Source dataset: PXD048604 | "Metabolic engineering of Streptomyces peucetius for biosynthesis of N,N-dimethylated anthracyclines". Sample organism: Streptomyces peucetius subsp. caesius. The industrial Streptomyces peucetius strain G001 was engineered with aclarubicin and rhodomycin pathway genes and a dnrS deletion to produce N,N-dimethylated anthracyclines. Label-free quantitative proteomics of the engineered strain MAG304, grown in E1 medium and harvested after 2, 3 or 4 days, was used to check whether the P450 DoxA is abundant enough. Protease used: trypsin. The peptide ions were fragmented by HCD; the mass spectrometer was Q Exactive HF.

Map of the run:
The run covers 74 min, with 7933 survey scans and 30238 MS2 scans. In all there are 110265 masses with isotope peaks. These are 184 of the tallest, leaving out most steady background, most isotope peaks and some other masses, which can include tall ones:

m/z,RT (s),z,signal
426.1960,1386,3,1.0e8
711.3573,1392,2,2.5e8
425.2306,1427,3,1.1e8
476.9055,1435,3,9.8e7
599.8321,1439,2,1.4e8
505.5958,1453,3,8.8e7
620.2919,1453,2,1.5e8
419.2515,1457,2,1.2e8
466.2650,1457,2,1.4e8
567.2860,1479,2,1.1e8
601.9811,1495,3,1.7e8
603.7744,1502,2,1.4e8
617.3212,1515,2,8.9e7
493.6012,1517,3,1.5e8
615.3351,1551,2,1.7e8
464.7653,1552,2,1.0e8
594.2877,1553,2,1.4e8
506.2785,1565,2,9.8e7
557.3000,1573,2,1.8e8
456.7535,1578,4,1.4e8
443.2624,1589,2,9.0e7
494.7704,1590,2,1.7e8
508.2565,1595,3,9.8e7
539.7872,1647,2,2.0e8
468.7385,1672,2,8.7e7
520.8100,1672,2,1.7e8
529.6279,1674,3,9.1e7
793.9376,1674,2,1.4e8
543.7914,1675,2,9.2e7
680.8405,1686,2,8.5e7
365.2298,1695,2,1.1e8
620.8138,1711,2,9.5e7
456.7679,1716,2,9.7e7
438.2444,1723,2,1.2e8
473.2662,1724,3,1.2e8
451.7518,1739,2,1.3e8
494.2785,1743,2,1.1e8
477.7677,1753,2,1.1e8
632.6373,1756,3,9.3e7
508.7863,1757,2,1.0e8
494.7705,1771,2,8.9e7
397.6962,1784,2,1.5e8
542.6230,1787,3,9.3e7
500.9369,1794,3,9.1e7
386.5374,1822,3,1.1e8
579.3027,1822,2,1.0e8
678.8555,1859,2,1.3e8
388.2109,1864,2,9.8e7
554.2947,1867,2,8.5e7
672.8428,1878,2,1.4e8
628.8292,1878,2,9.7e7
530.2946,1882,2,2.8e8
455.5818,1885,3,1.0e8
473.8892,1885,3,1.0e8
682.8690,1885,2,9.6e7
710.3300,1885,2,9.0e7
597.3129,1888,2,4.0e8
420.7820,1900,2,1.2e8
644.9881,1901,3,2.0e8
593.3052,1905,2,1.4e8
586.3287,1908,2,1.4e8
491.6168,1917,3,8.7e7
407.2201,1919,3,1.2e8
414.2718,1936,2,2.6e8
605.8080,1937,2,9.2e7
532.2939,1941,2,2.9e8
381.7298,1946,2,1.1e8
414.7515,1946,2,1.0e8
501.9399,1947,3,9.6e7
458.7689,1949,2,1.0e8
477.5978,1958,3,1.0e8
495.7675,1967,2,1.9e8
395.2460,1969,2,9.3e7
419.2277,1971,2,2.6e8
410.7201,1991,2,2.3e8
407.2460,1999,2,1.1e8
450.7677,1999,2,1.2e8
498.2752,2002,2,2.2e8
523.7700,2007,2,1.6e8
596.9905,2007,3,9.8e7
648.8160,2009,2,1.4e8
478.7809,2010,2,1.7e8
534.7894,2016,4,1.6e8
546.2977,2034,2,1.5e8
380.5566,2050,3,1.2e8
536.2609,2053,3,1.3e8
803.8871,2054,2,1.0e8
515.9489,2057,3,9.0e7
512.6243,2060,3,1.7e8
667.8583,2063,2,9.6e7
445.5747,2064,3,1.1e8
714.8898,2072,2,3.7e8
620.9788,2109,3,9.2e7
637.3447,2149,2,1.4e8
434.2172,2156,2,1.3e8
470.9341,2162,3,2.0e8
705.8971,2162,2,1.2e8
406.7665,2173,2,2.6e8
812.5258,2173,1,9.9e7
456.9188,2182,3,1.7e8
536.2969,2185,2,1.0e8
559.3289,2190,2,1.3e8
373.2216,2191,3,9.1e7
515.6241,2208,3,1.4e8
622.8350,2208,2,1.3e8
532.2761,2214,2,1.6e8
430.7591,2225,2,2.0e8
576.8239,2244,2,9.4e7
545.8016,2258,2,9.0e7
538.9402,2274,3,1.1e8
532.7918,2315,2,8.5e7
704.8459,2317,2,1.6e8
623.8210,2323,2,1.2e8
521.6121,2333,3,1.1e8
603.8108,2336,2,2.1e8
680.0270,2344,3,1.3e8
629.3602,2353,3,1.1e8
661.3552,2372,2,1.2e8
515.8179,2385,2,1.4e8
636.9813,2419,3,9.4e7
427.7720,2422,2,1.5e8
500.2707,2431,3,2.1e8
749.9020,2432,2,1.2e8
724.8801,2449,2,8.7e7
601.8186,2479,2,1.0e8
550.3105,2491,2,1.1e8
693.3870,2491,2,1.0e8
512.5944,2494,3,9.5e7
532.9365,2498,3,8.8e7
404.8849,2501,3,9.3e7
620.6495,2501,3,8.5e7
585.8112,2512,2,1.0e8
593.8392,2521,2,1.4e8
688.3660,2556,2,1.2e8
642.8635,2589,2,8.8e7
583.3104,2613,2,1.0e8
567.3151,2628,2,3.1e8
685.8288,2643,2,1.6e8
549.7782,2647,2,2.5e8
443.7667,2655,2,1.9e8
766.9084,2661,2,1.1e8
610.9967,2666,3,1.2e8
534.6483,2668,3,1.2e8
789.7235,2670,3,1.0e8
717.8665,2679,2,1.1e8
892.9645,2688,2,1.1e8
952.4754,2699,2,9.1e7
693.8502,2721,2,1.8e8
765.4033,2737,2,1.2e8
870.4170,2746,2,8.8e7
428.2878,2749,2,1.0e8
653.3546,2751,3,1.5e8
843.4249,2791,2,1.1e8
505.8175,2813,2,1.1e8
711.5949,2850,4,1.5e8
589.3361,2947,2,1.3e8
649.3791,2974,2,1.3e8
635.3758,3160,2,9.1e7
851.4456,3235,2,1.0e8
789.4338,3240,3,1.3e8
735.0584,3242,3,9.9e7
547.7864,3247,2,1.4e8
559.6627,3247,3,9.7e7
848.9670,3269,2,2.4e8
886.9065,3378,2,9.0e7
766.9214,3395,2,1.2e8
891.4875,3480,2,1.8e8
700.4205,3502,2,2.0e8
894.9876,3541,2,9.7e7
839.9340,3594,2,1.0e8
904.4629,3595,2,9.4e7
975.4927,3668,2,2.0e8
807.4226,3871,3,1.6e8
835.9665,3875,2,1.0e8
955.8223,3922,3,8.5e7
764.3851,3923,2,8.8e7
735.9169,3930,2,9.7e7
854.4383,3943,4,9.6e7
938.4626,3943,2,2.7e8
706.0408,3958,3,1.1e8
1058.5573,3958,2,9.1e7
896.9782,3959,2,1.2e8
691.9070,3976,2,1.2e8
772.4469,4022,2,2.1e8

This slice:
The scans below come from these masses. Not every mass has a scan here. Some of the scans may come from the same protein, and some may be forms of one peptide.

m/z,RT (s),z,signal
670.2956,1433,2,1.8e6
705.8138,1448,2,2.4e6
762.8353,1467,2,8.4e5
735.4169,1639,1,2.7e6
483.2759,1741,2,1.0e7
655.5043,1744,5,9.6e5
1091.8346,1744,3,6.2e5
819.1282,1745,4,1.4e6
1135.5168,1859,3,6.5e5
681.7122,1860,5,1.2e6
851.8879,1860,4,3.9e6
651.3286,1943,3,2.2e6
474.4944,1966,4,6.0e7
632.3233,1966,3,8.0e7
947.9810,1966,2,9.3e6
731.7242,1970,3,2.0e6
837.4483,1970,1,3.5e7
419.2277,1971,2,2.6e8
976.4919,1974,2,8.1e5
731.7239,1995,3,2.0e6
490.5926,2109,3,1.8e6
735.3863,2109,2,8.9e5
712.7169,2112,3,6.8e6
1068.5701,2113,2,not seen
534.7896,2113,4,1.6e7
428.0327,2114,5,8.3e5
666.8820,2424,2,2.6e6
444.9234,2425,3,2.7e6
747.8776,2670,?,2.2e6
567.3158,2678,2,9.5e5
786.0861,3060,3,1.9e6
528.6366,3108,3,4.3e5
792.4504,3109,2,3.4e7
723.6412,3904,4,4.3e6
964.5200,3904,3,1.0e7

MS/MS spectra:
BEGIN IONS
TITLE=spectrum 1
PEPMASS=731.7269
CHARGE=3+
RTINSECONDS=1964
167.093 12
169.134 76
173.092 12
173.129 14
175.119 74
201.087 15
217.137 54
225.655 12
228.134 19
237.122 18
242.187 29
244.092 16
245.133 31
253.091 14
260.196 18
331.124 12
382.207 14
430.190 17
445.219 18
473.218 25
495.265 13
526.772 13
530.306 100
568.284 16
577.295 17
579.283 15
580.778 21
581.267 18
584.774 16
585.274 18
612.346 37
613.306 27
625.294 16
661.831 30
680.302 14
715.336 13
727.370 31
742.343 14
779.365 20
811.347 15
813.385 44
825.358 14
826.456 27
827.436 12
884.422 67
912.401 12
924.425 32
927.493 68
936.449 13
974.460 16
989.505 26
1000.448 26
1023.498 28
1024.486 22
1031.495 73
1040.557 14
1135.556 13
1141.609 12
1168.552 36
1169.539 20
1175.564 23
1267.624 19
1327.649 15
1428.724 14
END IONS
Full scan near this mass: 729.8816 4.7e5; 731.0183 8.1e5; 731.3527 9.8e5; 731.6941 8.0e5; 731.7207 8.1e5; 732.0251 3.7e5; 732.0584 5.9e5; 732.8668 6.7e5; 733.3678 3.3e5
Suggested sequence: LKAEVSHTADTITVDGH[Carbamidomethyl]TIK (35%); or other (65%)
Peak labels: 242.187 = b2+, 260.196 = y2+, 526.772 = b10++, 568.284 = b11-H2O++, 577.295 = b11++, 612.346 = y5+, 727.370 = y6+, 826.456 = y7+, 927.493 = y8+, 1040.557 = y9+, 1135.556 = b11-H2O+, 1141.609 = y10+, 1428.724 = y13+

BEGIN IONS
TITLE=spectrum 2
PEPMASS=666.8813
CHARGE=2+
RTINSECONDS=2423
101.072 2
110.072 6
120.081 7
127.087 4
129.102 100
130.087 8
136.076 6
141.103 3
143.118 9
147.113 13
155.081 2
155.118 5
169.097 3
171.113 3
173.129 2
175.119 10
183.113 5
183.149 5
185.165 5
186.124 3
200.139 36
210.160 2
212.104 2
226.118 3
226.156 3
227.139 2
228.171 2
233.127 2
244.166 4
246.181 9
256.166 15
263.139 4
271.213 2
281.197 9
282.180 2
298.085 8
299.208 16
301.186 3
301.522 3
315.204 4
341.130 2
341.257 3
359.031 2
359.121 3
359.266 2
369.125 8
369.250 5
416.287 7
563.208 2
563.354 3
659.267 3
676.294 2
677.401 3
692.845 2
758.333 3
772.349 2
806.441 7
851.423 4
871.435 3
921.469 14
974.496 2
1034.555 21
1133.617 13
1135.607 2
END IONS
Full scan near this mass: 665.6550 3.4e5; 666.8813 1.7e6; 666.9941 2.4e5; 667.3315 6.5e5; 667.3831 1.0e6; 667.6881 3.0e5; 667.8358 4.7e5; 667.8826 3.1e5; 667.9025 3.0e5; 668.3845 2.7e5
Suggested sequence: AKVLDENFGIVK (99%)
Peak labels: 120.081 = imm. F, 129.102 = y1-H2O+, 130.087 = y1-NH3+, 147.113 = y1+, 183.113 = b2-NH3+, 200.139 = b2+, 228.171 = y2-H2O+, 246.181 = y2+, 271.213 = a3+, 281.197 = b3-H2O+, 282.180 = b3-NH3+, 299.208 = b3+, 341.257 = y3-H2O+, 359.121 = int DEN, 359.266 = y3+, 416.287 = y4+, 563.354 = y5+, 677.401 = y6+, 806.441 = y7+, 921.469 = y8+, 974.496 = b9+, 1034.555 = y9+, 1133.617 = y10+

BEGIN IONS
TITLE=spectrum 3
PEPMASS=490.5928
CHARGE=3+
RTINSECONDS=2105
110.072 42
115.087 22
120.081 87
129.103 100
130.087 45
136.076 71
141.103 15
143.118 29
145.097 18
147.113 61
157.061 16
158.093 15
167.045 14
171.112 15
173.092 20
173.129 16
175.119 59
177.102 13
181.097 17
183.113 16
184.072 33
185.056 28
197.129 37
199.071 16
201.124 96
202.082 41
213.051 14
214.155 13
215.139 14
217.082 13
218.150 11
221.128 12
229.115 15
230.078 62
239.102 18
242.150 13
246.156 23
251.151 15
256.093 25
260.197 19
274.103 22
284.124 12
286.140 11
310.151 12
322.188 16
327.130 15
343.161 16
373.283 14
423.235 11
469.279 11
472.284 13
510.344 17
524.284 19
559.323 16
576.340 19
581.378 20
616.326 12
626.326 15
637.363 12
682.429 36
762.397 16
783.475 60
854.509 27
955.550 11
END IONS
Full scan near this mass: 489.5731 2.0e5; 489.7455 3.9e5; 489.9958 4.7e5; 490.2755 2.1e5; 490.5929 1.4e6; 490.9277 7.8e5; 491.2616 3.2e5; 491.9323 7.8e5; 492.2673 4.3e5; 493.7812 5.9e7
Suggested sequence: NDLGDTATTAHLLK (99%)
Peak labels: 110.072 = imm. H, 129.103 = y1-H2O+, 130.087 = y1-NH3+, 147.113 = y1+, 202.082 = a2+, 213.051 = b2-NH3+, 230.078 = b2+, 256.093 = int GDT-H2O, 260.197 = y2+, 274.103 = int GDT, 286.140 = int DLG, 310.151 = int TAH, 322.188 = int AHL, 343.161 = b3+, 373.283 = y3+, 423.235 = int TAHL, 469.279 = y9-H2O++, 510.344 = y4+, 581.378 = y5+, 682.429 = y6+, 783.475 = y7+, 854.509 = y8+, 955.550 = y9+

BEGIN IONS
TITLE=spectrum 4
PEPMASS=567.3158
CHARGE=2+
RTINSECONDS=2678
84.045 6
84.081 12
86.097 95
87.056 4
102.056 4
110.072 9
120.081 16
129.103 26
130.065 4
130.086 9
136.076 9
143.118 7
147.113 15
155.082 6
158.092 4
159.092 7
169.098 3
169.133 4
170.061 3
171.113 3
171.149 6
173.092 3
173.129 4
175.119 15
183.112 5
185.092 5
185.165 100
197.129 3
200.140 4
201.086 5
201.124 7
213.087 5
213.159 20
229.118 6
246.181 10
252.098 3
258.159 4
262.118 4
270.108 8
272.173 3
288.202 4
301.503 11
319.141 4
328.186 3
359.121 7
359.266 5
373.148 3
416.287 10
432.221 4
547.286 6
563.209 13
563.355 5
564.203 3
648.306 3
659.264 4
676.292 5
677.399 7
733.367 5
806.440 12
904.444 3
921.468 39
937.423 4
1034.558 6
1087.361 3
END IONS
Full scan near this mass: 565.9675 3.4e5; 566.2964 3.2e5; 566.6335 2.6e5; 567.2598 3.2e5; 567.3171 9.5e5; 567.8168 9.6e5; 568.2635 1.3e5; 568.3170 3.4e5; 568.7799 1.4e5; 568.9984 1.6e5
Compared with scan 2, this peptide measures about 199.13 Da lighter. Recurring here: scan 2's y2+, y3+, y4+, y5+, y6+, y7+, y8+ and y9+.
Suggested sequence: VLDENFGIVK (99%)
Peak labels: 84.045 = imm. E-H2O, 84.081 = imm. K-NH3, 86.097 = imm. L/I, 87.056 = imm. N, 102.056 = imm. E, 120.081 = imm. F, 129.103 = y1-H2O+, 130.086 = y1-NH3+, 143.118 = int GI-CO, 147.113 = y1+, 171.113 = int GI, 185.165 = a2+, 201.124 = int LD-CO, 213.159 = b2+, 229.118 = int LD, 246.181 = y2+, 262.118 = int NF, 319.141 = int NFG, 328.186 = b3+, 359.121 = int DEN, 359.266 = y3+, 416.287 = y4+, 432.221 = int NFGI, 563.355 = y5+, 677.399 = y6+, 806.440 = y7+, 904.444 = y8-NH3+, 921.468 = y8+, 1034.558 = y9+

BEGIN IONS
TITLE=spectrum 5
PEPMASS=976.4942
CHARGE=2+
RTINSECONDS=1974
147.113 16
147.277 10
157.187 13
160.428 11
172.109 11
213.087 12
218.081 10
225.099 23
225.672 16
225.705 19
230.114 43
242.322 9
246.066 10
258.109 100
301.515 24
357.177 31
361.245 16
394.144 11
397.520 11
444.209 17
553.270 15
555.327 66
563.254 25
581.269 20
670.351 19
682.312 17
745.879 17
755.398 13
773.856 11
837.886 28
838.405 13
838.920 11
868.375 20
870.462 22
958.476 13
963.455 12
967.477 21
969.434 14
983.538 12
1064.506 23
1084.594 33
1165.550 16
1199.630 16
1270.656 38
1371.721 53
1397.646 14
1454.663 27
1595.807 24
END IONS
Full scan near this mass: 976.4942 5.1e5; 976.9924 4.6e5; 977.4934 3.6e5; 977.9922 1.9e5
Suggested sequence: [Carbamidomethyl]-AEVSHTADTITVDGHTIK (75%); or other (25%)
Peak labels: 147.113 = y1+, 225.099 = int SH, 230.114 = a2+, 258.109 = b2+, 357.177 = b3+, 361.245 = y3+, 444.209 = b4+, 553.270 = a5+, 555.327 = y5+, 563.254 = b5-H2O+, 581.269 = b5+, 670.351 = y6+, 682.312 = b6+, 745.879 = y14-H2O++, 837.886 = b16-H2O++, 838.920 = y16-H2O++, 868.375 = b8+, 870.462 = y8+, 967.477 = p-H2O++, 969.434 = b9+, 983.538 = y9+, 1064.506 = b10-H2O+, 1084.594 = y10+, 1165.550 = b11-H2O+, 1199.630 = y11+, 1270.656 = y12+, 1371.721 = y13+, 1397.646 = b13+, 1454.663 = b14+, 1595.807 = y15+

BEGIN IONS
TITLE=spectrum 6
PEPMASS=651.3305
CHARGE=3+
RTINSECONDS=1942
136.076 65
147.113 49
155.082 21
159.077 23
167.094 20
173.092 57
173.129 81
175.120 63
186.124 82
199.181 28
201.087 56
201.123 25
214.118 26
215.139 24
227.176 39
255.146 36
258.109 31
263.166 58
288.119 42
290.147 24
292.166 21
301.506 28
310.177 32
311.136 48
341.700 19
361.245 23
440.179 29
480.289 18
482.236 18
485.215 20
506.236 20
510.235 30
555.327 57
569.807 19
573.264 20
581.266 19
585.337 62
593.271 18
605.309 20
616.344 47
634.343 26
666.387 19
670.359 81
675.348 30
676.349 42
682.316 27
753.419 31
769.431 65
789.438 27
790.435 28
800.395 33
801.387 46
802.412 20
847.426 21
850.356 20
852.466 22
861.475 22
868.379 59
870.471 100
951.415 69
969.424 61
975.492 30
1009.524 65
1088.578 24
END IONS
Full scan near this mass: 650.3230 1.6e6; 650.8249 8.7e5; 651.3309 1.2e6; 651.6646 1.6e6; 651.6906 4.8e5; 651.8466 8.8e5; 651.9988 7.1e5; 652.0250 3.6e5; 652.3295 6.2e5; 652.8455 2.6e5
Suggested sequence: [Carbamidomethyl]-AEVSHTADTITVDGHTIK (35%); or AEVSH[Carbamidomethyl]TADTITVDGHTIK (35%); or other (30%)
Peak labels for the leading candidate: 147.113 = y1+, 258.109 = b2+, 288.119 = int TAD, 361.245 = y3+, 480.289 = y4-H2O+, 485.215 = b9++, 555.327 = y5+, 581.266 = b5+, 670.359 = y6+, 682.316 = b6+, 769.431 = y7+, 852.466 = y8-H2O+, 868.379 = b8+, 870.471 = y8+, 951.415 = b9-H2O+, 969.424 = b9+

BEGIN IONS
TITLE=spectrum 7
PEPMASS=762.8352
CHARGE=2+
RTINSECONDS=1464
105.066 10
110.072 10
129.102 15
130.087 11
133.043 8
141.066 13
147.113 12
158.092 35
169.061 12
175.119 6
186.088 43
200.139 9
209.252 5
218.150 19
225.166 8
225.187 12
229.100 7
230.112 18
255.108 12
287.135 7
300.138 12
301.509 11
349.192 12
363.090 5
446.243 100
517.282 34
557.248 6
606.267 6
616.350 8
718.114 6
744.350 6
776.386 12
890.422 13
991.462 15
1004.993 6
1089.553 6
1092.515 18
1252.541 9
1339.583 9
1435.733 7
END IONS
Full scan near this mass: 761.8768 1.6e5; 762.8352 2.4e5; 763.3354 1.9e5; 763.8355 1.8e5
Suggested sequence: NASC[Carbamidomethyl]TTNC[Carbamidomethyl]VAPMAK (99%)
Peak labels: 129.102 = y1-H2O+, 130.087 = y1-NH3+, 133.043 = imm. C(cam), 147.113 = y1+, 158.092 = a2+, 169.061 = b2-NH3+, 186.088 = b2+, 200.139 = y2-H2O+, 218.150 = y2+, 229.100 = int PM, 255.108 = b3-H2O+, 300.138 = int APM, 349.192 = y3+, 446.243 = y4+, 517.282 = y5+, 616.350 = y6+, 776.386 = y7+, 890.422 = y8+, 991.462 = y9+, 1092.515 = y10+, 1252.541 = y11+, 1339.583 = y12+

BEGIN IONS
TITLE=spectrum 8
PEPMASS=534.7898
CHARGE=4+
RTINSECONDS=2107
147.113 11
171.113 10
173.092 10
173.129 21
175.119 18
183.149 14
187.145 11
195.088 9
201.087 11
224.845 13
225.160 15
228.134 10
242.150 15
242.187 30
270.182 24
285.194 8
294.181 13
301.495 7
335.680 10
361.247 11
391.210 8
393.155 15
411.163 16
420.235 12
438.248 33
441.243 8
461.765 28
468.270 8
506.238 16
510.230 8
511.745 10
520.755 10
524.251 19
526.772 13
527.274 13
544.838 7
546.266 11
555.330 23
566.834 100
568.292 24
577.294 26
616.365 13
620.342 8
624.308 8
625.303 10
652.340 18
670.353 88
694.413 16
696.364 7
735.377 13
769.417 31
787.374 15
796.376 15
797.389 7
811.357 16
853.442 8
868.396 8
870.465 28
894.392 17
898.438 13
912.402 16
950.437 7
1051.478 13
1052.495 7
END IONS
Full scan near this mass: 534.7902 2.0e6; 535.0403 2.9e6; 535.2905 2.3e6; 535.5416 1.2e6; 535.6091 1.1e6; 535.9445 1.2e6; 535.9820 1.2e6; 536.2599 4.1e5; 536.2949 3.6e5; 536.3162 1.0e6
Suggested sequence: LKAEVSHTADTITVDGHTIK (90%)
Peak labels: 147.113 = y1+, 225.160 = b2-NH3+, 242.187 = b2+, 335.680 = y6++, 361.247 = y3+, 411.163 = int DGHT, 526.772 = b10++, 527.274 = b10++ isotope, 555.330 = y5+, 568.292 = b11-H2O++, 577.294 = b11++, 652.340 = y6-H2O+, 670.353 = y6+, 769.417 = y7+, 853.442 = y8-NH3+, 870.465 = y8+
Another precursor seems to contribute: IQAAGITYYADPHGK/3 at m/z 535.61, with 242.150 = b2+, 438.248 = y4+, 441.243 = b5+, 624.308 = y6+, 787.374 = y7+, 950.437 = y8+

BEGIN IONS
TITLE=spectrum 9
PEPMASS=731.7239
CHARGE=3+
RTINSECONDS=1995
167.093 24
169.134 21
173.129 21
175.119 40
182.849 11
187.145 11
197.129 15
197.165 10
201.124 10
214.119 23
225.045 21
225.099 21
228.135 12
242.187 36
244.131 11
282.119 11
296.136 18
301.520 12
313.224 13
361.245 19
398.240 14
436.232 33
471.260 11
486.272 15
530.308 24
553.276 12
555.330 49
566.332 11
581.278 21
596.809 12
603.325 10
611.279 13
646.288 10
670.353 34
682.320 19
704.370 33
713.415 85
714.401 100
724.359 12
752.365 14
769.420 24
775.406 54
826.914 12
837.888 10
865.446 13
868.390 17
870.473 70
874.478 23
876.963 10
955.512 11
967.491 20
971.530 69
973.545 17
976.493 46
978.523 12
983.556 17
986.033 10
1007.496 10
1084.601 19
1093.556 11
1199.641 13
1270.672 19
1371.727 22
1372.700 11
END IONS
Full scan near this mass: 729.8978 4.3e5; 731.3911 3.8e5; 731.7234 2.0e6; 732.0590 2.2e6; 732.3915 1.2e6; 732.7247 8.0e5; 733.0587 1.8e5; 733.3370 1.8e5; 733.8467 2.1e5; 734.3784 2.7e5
Compared with scan 8, the neutral mass is about 57.02 Da heavier. The peaks in common include scan 8's b2+, y3+, y5+, y6+, y7+ and y8+.
Suggested sequence: LKAEVSH[Carbamidomethyl]TADTITVDGHTIK (70%); or other (30%)
Peak labels: 242.187 = b2+, 296.136 = int GHT, 313.224 = b3+, 361.245 = y3+, 555.330 = y5+, 596.809 = b11-H2O++, 670.353 = y6+, 704.370 = b13-NH3++, 769.420 = y7+, 826.914 = y15++, 870.473 = y8+, 967.491 = b18++, 976.493 = y18++, 983.556 = y9+, 1084.601 = y10+, 1199.641 = y11+, 1270.672 = y12+, 1371.727 = y13+

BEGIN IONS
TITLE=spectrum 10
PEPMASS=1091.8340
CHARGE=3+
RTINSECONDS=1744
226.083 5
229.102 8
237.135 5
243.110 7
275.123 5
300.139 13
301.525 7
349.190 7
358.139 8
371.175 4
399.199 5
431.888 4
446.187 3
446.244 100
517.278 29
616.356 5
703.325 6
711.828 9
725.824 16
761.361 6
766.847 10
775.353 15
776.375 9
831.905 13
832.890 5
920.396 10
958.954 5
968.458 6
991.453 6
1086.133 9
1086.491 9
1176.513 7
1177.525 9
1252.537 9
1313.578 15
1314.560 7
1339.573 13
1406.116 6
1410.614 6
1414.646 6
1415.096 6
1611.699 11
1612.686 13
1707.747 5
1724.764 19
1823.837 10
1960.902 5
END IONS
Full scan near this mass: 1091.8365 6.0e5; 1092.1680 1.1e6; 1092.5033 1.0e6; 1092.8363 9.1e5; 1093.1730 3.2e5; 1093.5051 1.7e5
Against scan 7, this peptide measures about 1748.82 Da heavier. Shared peaks include scan 7's y3+, y4+, y5+, y6+, y7+, y11+ and y12+.
Suggested sequence: GVNQDKYDAANHHVISNASC[Carbamidomethyl]TTNC[Carbamidomethyl]VAPMAK (99%)
Peak labels: 229.102 = int PM, 237.135 = int HV, 243.110 = int NQ, 275.123 = int HH, 300.139 = int APM, 349.190 = y3+, 371.175 = int APMA, 399.199 = b4+, 446.244 = y4+, 517.278 = y5+, 616.356 = y6+, 725.824 = b13++, 766.847 = b14-NH3++, 775.353 = b14++, 776.375 = y7+, 831.905 = b15++, 920.396 = b8+, 958.954 = b18-H2O++, 991.453 = b9+, 1176.513 = b11+, 1177.525 = y22++, 1252.537 = y11+, 1313.578 = b12+, 1339.573 = y12+, 1406.116 = b26-NH3++, 1410.614 = y13+, 1414.646 = b26++, 1611.699 = y15+, 1707.747 = y16-NH3+, 1724.764 = y16+, 1823.837 = y17+, 1960.902 = y18+

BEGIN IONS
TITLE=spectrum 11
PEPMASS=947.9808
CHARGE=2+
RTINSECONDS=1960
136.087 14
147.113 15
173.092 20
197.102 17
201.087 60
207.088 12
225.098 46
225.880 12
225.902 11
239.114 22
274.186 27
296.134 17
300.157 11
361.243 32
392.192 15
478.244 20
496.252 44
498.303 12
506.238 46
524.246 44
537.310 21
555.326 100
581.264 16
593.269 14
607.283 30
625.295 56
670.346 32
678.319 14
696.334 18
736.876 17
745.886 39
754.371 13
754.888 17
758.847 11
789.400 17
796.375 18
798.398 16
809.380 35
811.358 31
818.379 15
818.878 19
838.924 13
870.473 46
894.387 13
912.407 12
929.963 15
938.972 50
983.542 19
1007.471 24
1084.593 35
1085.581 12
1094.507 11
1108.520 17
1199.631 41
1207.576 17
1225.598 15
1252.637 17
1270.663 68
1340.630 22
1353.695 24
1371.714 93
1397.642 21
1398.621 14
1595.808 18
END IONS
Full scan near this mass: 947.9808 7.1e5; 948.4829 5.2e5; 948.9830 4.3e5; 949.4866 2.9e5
Against scan 8, this peptide measures about 241.18 Da lighter. Shared peaks include scan 8's y1+, y3+, y5+, y6+ and y8+.
Suggested sequence: AEVSHTADTITVDGHTIK (99%)
Peak labels: 147.113 = y1+, 173.092 = a2+, 197.102 = int SH-CO, 201.087 = b2+, 207.088 = int SH-H2O, 225.098 = int SH, 239.114 = int HT, 296.134 = int GHT, 300.157 = b3+, 361.243 = y3+, 496.252 = a5+, 498.303 = y4+, 506.238 = b5-H2O+, 524.246 = b5+, 537.310 = y5-H2O+, 555.326 = y5+, 607.283 = b6-H2O+, 625.295 = b6+, 670.346 = y6+, 678.319 = b7-H2O+, 696.334 = b7+, 745.886 = y14-H2O++, 754.888 = y14++, 758.847 = b15-H2O++, 789.400 = y15-H2O++, 798.398 = y15++, 809.380 = b16-H2O++, 811.358 = b8+, 818.379 = b16++, 818.878 = b16++ isotope, 838.924 = y16-H2O++, 870.473 = y8+, 894.387 = b9-H2O+, 912.407 = b9+, 938.972 = p-H2O++, 983.542 = y9+, 1007.471 = b10-H2O+, 1084.593 = y10+, 1108.520 = b11-H2O+, 1199.631 = y11+, 1207.576 = b12-H2O+, 1225.598 = b12+, 1252.637 = y12-H2O+, 1270.663 = y12+, 1340.630 = b13+, 1353.695 = y13-H2O+, 1371.714 = y13+, 1397.642 = b14+, 1595.808 = y15+

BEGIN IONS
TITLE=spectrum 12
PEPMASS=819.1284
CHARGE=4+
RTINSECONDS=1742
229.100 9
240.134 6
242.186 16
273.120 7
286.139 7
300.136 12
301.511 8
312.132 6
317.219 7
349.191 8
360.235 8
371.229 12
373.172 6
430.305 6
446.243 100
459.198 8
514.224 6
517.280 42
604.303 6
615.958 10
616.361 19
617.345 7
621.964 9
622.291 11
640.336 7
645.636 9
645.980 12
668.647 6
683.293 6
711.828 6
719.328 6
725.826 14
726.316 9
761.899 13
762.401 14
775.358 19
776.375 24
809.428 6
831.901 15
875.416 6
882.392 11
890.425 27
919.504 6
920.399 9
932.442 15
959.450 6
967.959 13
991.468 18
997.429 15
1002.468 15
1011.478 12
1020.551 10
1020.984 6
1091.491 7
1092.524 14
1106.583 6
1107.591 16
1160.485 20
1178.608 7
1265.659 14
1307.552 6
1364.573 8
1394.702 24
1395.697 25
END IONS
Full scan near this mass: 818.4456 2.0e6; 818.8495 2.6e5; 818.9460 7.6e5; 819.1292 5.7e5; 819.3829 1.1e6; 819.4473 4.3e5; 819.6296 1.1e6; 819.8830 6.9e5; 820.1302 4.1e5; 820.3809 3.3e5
The same neutral mass as scan 10, at another charge and at about the same time. Recurring here: that scan's b8+, b13++, b14++, b15++, y3+, y4+, y5+ and y7+.
Suggested sequence: GVNQDKYDAANHHVISNASC[Carbamidomethyl]TTNC[Carbamidomethyl]VAPMAK (99%)
Peak labels: 229.100 = int PM, 273.120 = int SNA, 300.136 = int APM, 349.191 = y3+, 446.243 = y4+, 514.224 = b5+, 517.280 = y5+, 621.964 = b17+++, 645.636 = b18+++, 725.826 = b13++, 775.358 = b14++, 776.375 = y7+, 831.901 = b15++, 875.416 = b16++, 890.425 = y8+, 920.399 = b8+, 932.442 = b17++, 959.450 = b18-NH3++, 967.959 = b18++, 991.468 = y9+, 1002.468 = b19-H2O++, 1011.478 = b19++, 1091.491 = b20++, 1092.524 = y10+

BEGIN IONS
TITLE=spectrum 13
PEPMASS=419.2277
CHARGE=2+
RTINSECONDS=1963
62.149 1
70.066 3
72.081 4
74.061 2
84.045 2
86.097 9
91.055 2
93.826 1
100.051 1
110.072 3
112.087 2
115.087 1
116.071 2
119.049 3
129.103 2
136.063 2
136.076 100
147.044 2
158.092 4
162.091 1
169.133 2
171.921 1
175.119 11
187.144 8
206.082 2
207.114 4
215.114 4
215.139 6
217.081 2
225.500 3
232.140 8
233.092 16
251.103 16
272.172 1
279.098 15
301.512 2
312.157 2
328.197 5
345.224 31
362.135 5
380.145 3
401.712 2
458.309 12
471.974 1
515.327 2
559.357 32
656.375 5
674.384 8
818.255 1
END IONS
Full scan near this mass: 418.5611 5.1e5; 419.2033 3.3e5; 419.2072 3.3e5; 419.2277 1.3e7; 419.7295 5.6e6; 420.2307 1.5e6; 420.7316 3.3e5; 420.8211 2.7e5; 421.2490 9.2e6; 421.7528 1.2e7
Suggested sequence: YDTILGR (99%)
Peak labels: 74.061 = imm. T, 86.097 = imm. L/I, 112.087 = imm. R-NH3, 136.076 = imm. Y, 158.092 = y1-NH3+, 175.119 = y1+, 187.144 = int TI-CO, 215.114 = y2-NH3+, 215.139 = int TI, 217.081 = int DT, 232.140 = y2+, 251.103 = a2+, 279.098 = b2+, 328.197 = y3-NH3+, 345.224 = y3+, 362.135 = b3-H2O+, 380.145 = b3+, 458.309 = y4+, 559.357 = y5+, 656.375 = y6-H2O+, 674.384 = y6+

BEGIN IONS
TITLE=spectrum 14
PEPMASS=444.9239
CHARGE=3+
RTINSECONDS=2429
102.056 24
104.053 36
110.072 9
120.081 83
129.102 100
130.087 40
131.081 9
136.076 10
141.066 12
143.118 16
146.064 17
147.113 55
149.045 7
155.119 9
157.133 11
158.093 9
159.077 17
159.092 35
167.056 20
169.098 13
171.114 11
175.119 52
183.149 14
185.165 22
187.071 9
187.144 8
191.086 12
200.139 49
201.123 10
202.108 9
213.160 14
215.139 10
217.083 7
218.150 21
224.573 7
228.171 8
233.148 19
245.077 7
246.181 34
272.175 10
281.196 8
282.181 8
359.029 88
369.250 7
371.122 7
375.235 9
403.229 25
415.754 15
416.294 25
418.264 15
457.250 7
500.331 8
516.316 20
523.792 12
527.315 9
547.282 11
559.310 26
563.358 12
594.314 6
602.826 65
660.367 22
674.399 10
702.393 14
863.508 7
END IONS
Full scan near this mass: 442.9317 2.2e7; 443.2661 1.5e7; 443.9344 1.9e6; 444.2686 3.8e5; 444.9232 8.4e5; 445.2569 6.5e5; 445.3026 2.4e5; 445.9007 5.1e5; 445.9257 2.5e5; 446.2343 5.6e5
Same neutral mass as scan 2, at another charge and at about the same time. Recurring here: that scan's b2+, y1+, y2+ and y5+.
Suggested sequence: AKVLDENFGIVK (99%)
Peak labels: 102.056 = imm. E, 120.081 = imm. F, 129.102 = y1-H2O+, 130.087 = y1-NH3+, 147.113 = y1+, 200.139 = b2+, 228.171 = y2-H2O+, 246.181 = y2+, 281.196 = b3-H2O+, 282.181 = y5++, 527.315 = b5+, 563.358 = y5+, 660.367 = y6-NH3+

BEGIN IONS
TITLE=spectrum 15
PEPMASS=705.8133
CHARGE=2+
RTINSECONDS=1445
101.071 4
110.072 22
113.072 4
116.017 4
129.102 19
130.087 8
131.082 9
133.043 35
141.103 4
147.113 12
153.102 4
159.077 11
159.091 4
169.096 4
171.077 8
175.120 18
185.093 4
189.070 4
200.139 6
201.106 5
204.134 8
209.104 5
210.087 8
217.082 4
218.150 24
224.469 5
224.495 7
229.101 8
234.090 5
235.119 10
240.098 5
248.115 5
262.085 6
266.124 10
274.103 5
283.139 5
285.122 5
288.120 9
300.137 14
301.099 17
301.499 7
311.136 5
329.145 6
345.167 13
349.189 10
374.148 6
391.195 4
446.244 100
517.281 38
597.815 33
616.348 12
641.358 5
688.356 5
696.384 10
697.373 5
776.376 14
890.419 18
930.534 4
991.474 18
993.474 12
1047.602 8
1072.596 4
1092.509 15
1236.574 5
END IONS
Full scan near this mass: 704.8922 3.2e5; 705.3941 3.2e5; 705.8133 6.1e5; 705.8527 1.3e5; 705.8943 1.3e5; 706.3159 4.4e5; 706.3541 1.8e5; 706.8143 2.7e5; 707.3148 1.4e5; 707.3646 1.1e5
Against scan 7, this peptide measures about 114.04 Da lighter. Recurring here: scan 7's y3+, y4+, y5+, y6+, y7+, y8+, y9+ and y10+.
Suggested sequence: ASC[Carbamidomethyl]TTNC[Carbamidomethyl]VAPMAK (99%)
Peak labels: 129.102 = y1-H2O+, 130.087 = y1-NH3+, 131.082 = a2+, 133.043 = imm. C(cam), 141.103 = int AP-CO, 147.113 = y1+, 159.077 = b2+, 169.096 = int AP, 200.139 = y2-H2O+, 201.106 = int PM-CO, 218.150 = y2+, 229.101 = int PM, 234.090 = int C[Carbamidomethyl]T-CO, 262.085 = int C[Carbamidomethyl]T, 300.137 = int APM, 301.099 = b3-H2O+, 349.189 = y3+, 374.148 = int NC[Carbamidomethyl]V, 446.244 = y4+, 517.281 = y5+, 616.348 = y6+, 776.376 = y7+, 890.419 = y8+, 991.474 = y9+, 1092.509 = y10+

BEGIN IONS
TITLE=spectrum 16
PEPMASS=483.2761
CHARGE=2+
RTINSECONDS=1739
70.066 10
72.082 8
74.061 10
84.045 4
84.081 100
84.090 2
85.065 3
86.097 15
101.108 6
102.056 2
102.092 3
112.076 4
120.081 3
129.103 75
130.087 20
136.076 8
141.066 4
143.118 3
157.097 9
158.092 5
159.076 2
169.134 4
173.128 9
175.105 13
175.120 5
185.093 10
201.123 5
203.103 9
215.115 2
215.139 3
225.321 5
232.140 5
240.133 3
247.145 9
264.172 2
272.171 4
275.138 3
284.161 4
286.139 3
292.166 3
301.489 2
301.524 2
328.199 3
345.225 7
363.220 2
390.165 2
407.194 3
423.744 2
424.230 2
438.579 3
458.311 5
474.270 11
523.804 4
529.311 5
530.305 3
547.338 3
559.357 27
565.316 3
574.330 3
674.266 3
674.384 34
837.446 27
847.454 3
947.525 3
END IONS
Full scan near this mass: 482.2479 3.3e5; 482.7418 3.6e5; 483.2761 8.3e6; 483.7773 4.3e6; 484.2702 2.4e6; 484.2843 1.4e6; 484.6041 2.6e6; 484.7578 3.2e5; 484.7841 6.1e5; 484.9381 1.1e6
Relative to scan 13, this peptide measures about 128.10 Da heavier. Recurring here: scan 13's y1+, y2+, y3+, y4+, y5+ and y6+. Moved by the same mass: scan 13's b2+ to 407.194 (b3+ here).
Suggested sequence: KYDTILGR (99%)
Peak labels: 74.061 = imm. T, 84.081 = imm. K-NH3, 86.097 = imm. L/I, 101.108 = a1+, 136.076 = imm. Y, 158.092 = y1-NH3+, 175.120 = y1+, 215.115 = y2-NH3+, 232.140 = y2+, 264.172 = a2+, 275.138 = b2-NH3+, 292.166 = b2+, 328.199 = y3-NH3+, 345.225 = y3+, 390.165 = b3-NH3+, 407.194 = b3+, 458.311 = y4+, 474.270 = p-H2O++, 559.357 = y5+, 674.384 = y6+, 837.446 = y7+

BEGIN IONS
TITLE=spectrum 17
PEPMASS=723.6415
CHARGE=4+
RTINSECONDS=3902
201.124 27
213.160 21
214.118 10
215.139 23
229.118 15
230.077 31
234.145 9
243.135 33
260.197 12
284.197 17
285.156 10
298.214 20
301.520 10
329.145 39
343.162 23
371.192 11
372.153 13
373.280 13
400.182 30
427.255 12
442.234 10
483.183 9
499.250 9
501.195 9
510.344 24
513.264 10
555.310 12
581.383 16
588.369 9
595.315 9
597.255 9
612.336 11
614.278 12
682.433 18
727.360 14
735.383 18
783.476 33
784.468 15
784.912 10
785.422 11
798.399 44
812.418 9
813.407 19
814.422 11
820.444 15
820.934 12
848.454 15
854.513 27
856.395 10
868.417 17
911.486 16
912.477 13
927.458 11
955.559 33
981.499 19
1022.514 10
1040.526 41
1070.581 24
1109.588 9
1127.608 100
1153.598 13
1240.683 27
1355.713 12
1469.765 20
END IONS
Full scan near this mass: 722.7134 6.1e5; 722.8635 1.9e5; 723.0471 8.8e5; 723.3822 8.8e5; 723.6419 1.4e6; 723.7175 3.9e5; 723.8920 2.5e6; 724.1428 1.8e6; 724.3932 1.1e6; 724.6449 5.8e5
Against scan 3, the neutral mass is about 1421.78 Da heavier. The peaks in common include that scan's y2+, y3+, y4+, y5+, y6+, y7+, y8+ and y9+.
Suggested sequence: ALLEQGADIEIVAVNDLGDTATTAHLLK (99%)
Peak labels: 201.124 = int DI-CO, 213.160 = int IV, 214.118 = int VN, 215.139 = int LE-CO, 229.118 = int DI, 230.077 = int ND, 243.135 = int LE, 260.197 = y2+, 284.197 = int IVA, 285.156 = int AVN, 298.214 = b3+, 329.145 = int VND, 343.162 = int NDL, 371.192 = int LEQ, 372.153 = int QGAD, 373.280 = y3+, 400.182 = int AVND, 427.255 = b4+, 510.344 = y4+, 555.310 = b5+, 581.383 = y5+, 595.315 = b6-NH3+, 612.336 = b6+, 682.433 = y6+, 735.383 = y14++, 783.476 = y7+, 784.912 = y15++, 798.399 = b8+, 820.444 = y16++, 854.513 = y8+, 911.486 = b9+, 955.559 = y9+, 1022.514 = b10-H2O+, 1040.526 = b10+, 1070.581 = y10+, 1109.588 = y11-H2O+, 1127.608 = y11+, 1153.598 = b11+, 1240.683 = y12+, 1355.713 = y13+, 1469.765 = y14+

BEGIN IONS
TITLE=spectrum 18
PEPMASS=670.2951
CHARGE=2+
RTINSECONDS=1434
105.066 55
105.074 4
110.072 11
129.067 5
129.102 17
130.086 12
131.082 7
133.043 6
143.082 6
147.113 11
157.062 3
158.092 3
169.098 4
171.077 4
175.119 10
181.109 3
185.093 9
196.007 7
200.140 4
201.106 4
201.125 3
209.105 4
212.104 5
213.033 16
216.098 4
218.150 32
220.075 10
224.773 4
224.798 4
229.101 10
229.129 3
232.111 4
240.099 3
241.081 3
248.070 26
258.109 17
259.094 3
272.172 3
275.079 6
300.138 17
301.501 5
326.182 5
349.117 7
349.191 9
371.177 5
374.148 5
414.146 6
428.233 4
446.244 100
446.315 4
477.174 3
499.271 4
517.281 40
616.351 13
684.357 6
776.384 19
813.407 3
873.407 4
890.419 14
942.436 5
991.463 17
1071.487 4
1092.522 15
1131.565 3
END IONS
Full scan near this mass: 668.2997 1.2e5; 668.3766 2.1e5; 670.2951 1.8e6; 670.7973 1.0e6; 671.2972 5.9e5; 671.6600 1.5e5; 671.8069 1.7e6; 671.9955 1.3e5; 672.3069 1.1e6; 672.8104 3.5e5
Against scan 15, this peptide measures about 71.04 Da lighter. The peaks in common include that scan's y3+, y4+, y5+, y6+, y7+, y8+, y9+ and y10+.
Suggested sequence: SC[Carbamidomethyl]TTNC[Carbamidomethyl]VAPMAK (99%)
Peak labels: 129.102 = y1-H2O+, 130.086 = y1-NH3+, 133.043 = imm. C(cam), 147.113 = y1+, 169.098 = int AP, 200.140 = y2-H2O+, 201.106 = int PM-CO, 201.125 = y2-NH3+, 216.098 = int TN, 218.150 = y2+, 220.075 = a2+, 229.101 = int PM, 248.070 = b2+, 275.079 = int NC[Carbamidomethyl], 300.138 = int APM, 349.117 = b3+, 349.191 = y3+, 371.177 = int APMA, 374.148 = int NC[Carbamidomethyl]V, 428.233 = y4-H2O+, 446.244 = y4+, 477.174 = int C[Carbamidomethyl]TTN, 517.281 = y5+, 616.351 = y6+, 776.384 = y7+, 873.407 = y8-NH3+, 890.419 = y8+, 991.463 = y9+, 1092.522 = y10+

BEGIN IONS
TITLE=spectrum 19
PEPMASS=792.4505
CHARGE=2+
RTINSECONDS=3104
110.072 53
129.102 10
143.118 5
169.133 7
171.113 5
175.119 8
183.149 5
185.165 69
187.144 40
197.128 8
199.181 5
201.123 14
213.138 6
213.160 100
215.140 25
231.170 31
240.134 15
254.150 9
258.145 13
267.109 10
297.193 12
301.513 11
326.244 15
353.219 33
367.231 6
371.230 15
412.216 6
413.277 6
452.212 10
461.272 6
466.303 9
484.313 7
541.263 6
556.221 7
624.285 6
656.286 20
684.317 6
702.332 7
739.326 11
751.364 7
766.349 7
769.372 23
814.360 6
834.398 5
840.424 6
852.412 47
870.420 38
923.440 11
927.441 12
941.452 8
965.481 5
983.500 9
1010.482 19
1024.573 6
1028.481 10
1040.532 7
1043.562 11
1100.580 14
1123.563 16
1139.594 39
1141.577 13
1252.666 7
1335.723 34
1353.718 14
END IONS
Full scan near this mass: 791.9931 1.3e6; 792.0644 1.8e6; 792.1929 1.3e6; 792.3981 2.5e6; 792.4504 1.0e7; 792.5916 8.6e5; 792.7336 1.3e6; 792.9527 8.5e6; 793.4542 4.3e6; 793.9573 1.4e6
Suggested sequence: VLISAPAKDEDITIV (99%)
Peak labels: 185.165 = a2+, 213.160 = b2+, 231.170 = y2+, 240.134 = int APA, 297.193 = int PAK, 326.244 = b3+, 412.216 = int PAKD, 413.277 = b4+, 466.303 = b5-H2O+, 484.313 = b5+, 541.263 = int PAKDE, 656.286 = int PAKDED, 1024.573 = b10+, 1100.580 = y10+, 1139.594 = b11+, 1252.666 = b12+, 1335.723 = b13-H2O+, 1353.718 = b13+

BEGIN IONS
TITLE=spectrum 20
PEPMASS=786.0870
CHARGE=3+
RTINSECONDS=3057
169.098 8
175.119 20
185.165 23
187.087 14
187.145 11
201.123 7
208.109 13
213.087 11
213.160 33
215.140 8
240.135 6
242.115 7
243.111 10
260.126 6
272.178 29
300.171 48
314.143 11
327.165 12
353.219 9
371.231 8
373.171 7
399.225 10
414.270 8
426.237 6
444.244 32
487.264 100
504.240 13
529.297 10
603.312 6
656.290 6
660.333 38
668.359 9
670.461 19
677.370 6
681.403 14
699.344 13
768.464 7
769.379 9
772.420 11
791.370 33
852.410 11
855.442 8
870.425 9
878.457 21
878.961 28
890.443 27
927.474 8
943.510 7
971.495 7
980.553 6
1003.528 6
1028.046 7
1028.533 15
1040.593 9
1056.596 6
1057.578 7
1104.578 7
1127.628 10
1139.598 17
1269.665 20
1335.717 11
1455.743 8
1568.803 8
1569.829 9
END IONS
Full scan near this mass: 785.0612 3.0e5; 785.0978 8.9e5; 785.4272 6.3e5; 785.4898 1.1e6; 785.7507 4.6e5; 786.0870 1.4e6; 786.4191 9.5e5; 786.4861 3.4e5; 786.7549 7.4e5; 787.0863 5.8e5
Relative to scan 19, the neutral mass is about 772.35 Da heavier. Shared peaks include scan 19's b2+ and b11+. Moved by the same mass: that scan's y2+ to 1003.528 (y9+ here).
Suggested sequence: VLISAPAKDEDITIVMGVNQDK (90%)
Peak labels: 185.165 = a2+, 213.160 = b2+, 240.135 = int APA, 327.165 = int SAPA, 373.171 = y3-NH3+, 504.240 = y4+, 603.312 = y5+, 656.290 = int PAKDED, 660.333 = y6+, 668.359 = b13-H2O++, 677.370 = b13++, 791.370 = y7+, 890.443 = y8+, 1003.528 = y9+, 1104.578 = y10+, 1139.598 = b11+, 1335.717 = b13-H2O+
Another precursor seems to contribute: SGVTVAISDVVVPEAK/2 at m/z 785.94, with 444.244 = b5+, 943.510 = y9+, 1056.596 = y10+, 1127.628 = b12+

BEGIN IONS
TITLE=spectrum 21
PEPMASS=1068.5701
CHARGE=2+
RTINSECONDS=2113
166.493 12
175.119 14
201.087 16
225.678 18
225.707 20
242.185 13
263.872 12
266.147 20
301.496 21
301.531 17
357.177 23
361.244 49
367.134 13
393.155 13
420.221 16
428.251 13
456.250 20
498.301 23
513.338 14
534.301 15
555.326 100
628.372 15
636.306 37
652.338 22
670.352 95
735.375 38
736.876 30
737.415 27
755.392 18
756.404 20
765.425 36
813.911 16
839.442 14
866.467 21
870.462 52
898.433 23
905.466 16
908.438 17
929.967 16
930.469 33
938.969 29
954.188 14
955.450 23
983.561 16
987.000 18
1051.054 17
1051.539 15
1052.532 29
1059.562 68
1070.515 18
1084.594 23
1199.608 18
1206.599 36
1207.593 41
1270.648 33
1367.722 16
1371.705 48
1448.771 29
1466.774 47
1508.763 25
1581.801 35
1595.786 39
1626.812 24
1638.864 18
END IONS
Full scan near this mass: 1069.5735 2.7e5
Same neutral mass as scan 8, at another charge and at about the same time. Shared peaks include that scan's b2+, y3+, y5+, y6+ and y8+.
Suggested sequence: LKAEVSHTADTITVDGHTIK (98%)
Peak labels: 201.087 = int AE, 242.185 = b2+, 361.244 = y3+, 428.251 = int KAEV, 498.301 = y4+, 555.326 = y5+, 628.372 = b6+, 652.338 = y6-H2O+, 670.352 = y6+, 765.425 = b7+, 866.467 = b8+, 870.462 = y8+, 929.967 = b18-H2O++, 930.469 = b18-NH3++, 938.969 = b18++, 983.561 = y9+, 987.000 = b19-NH3++, 1052.532 = b10+, 1059.562 = p-H2O++, 1084.594 = y10+, 1199.608 = y11+, 1270.648 = y12+, 1367.722 = b13+, 1371.705 = y13+, 1448.771 = b14-H2O+, 1466.774 = b14+, 1508.763 = y14+, 1581.801 = b15+, 1595.786 = y15+

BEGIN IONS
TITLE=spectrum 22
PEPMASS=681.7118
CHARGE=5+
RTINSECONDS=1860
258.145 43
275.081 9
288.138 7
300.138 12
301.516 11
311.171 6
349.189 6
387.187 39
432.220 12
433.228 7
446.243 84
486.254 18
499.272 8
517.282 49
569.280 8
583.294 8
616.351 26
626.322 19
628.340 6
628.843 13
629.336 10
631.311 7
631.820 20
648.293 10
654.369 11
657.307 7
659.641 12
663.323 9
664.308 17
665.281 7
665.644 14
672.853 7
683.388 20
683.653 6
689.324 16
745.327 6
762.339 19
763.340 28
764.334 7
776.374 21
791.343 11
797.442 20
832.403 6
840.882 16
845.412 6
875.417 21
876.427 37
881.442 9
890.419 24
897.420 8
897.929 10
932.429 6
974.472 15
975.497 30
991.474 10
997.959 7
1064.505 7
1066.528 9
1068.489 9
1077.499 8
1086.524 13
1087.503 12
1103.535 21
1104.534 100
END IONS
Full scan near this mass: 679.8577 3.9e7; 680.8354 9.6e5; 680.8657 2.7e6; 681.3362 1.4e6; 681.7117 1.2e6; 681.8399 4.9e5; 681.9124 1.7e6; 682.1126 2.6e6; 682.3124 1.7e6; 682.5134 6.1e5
Against scan 12, this peptide measures about 131.04 Da heavier. The peaks in common include that scan's y3+, y4+, y5+, y7+, y8+ and y9+. Moved by the same mass, divided by the ion's charge: scan 12's b13++ to 791.343 (b14++ here), b14++ to 840.882 (b15++ here), b15++ to 897.420 (b16++ here), b17++ to 997.959 (b18++ here), b17+++ to 665.644 (b18+++ here).
Suggested sequence: MGVNQDKYDAANHHVISNASC[Carbamidomethyl]TTNC[Carbamidomethyl]VAPMAK (90%)
Peak labels: 288.138 = b3+, 300.138 = int APM, 349.189 = y3+, 387.187 = b7++, 446.243 = y4+, 517.282 = y5+, 616.351 = y6+, 665.644 = b18+++, 689.324 = b19+++, 776.374 = y7+, 791.343 = b14++, 840.882 = b15++, 890.419 = y8+, 897.420 = b16++, 897.929 = b16++ isotope, 932.429 = b17-NH3++, 991.474 = y9+, 997.959 = b18++, 1068.489 = b20-NH3++

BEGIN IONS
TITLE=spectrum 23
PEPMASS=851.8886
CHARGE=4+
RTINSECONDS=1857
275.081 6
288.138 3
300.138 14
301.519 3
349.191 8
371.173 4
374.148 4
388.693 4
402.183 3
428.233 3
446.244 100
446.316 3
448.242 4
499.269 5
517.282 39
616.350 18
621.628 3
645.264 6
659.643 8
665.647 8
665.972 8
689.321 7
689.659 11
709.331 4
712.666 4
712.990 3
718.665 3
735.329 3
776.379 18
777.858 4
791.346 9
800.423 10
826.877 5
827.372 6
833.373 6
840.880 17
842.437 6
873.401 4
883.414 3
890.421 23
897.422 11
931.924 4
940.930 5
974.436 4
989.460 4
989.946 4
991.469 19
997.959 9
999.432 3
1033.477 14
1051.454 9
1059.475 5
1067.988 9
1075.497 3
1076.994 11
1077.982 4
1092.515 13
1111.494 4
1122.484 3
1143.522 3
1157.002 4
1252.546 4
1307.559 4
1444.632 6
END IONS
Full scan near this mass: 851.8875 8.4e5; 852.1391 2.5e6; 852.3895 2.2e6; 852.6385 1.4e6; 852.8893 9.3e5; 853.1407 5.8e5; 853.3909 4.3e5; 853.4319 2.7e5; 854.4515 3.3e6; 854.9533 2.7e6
Same neutral mass as scan 22, in a different charge state and at about the same time. Recurring here: scan 22's b19+++, y3+, y4+, y5+, y6+, y7+, y8+ and y9+.
Suggested sequence: MGVNQDKYDAANHHVISNASC[Carbamidomethyl]TTNC[Carbamidomethyl]VAPMAK (99%)
Peak labels: 275.081 = int NC[Carbamidomethyl], 288.138 = b3+, 300.138 = int APM, 349.191 = y3+, 371.173 = int APMA, 374.148 = int NC[Carbamidomethyl]V, 388.693 = y7++, 402.183 = b4+, 428.233 = y4-H2O+, 446.244 = y4+, 517.282 = y5+, 616.350 = y6+, 645.264 = b6+, 665.647 = b18+++, 689.321 = b19+++, 689.659 = b19+++ isotope, 776.379 = y7+, 791.346 = b14++, 840.880 = b15++, 873.401 = y8-NH3+, 890.421 = y8+, 897.422 = b16++, 931.924 = b17-H2O++, 940.930 = b17++, 974.436 = y9-NH3+, 991.469 = y9+, 997.959 = b18++, 1033.477 = b19++, 1051.454 = b9+, 1067.988 = b20-H2O++, 1075.497 = y10-NH3+, 1076.994 = b20++, 1092.515 = y10+, 1122.484 = b10+, 1157.002 = b21++, 1252.546 = y11+, 1307.559 = b12+, 1444.632 = b13+

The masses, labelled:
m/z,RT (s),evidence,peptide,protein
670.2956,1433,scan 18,SC[Carbamidomethyl]TTNC[Carbamidomethyl]VAPMAK,gap
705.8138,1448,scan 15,ASC[Carbamidomethyl]TTNC[Carbamidomethyl]VAPMAK,gap
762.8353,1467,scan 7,NASC[Carbamidomethyl]TTNC[Carbamidomethyl]VAPMAK,gap
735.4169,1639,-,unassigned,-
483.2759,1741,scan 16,KYDTILGR,gap
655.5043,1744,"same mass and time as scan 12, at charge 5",GVNQDKYDAANHHVISNASC[Carbamidomethyl]TTNC[Carbamidomethyl]VAPMAK,gap
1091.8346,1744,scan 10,GVNQDKYDAANHHVISNASC[Carbamidomethyl]TTNC[Carbamidomethyl]VAPMAK,gap
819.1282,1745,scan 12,GVNQDKYDAANHHVISNASC[Carbamidomethyl]TTNC[Carbamidomethyl]VAPMAK,gap
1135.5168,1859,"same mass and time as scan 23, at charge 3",MGVNQDKYDAANHHVISNASC[Carbamidomethyl]TTNC[Carbamidomethyl]VAPMAK,gap
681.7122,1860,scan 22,MGVNQDKYDAANHHVISNASC[Carbamidomethyl]TTNC[Carbamidomethyl]VAPMAK,gap
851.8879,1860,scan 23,MGVNQDKYDAANHHVISNASC[Carbamidomethyl]TTNC[Carbamidomethyl]VAPMAK,gap
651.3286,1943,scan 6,[Carbamidomethyl]-AEVSHTADTITVDGHTIK (only a guess),"gap, if the peptide is right"
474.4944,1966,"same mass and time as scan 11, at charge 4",AEVSHTADTITVDGHTIK,gap
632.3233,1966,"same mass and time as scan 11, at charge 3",AEVSHTADTITVDGHTIK,gap
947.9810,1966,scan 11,AEVSHTADTITVDGHTIK,gap
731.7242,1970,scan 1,LKAEVSHTADTITVDGH[Carbamidomethyl]TIK (only a guess),"gap, if the peptide is right"
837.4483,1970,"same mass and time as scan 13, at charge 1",YDTILGR,gap
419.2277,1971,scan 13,YDTILGR,gap
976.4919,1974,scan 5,[Carbamidomethyl]-AEVSHTADTITVDGHTIK (uncertain),"gap, if the peptide is right"
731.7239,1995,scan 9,LKAEVSH[Carbamidomethyl]TADTITVDGHTIK (uncertain),"gap, if the peptide is right"
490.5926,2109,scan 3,NDLGDTATTAHLLK,gap
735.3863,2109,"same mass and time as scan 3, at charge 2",NDLGDTATTAHLLK,gap
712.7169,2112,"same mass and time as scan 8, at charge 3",LKAEVSHTADTITVDGHTIK,gap
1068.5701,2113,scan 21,LKAEVSHTADTITVDGHTIK,gap
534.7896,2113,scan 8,LKAEVSHTADTITVDGHTIK,gap
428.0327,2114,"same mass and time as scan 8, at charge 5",LKAEVSHTADTITVDGHTIK,gap
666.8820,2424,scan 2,AKVLDENFGIVK,gap
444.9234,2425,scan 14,AKVLDENFGIVK,gap
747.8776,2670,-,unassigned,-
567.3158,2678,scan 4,VLDENFGIVK,gap
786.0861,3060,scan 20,VLISAPAKDEDITIVMGVNQDK,gap
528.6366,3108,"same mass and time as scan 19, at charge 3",VLISAPAKDEDITIV,gap
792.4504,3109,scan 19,VLISAPAKDEDITIV,gap
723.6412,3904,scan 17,ALLEQGADIEIVAVNDLGDTATTAHLLK,gap
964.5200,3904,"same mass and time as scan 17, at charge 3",ALLEQGADIEIVAVNDLGDTATTAHLLK,gap

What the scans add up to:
- Scans 2, 3, 4, 7, 8, 10, 11, 12, 13, 14, 15, 16, 17, 18, 19, 20, 21, 22 and 23: 15 peptides of Type I glyceraldehyde-3-phosphate dehydrogenase (gap, A0ABY6I3E6). These scans cover residues 20-74 and 118-173 of its 336 residues. Scans 1, 5, 6 and 9 may belong here too.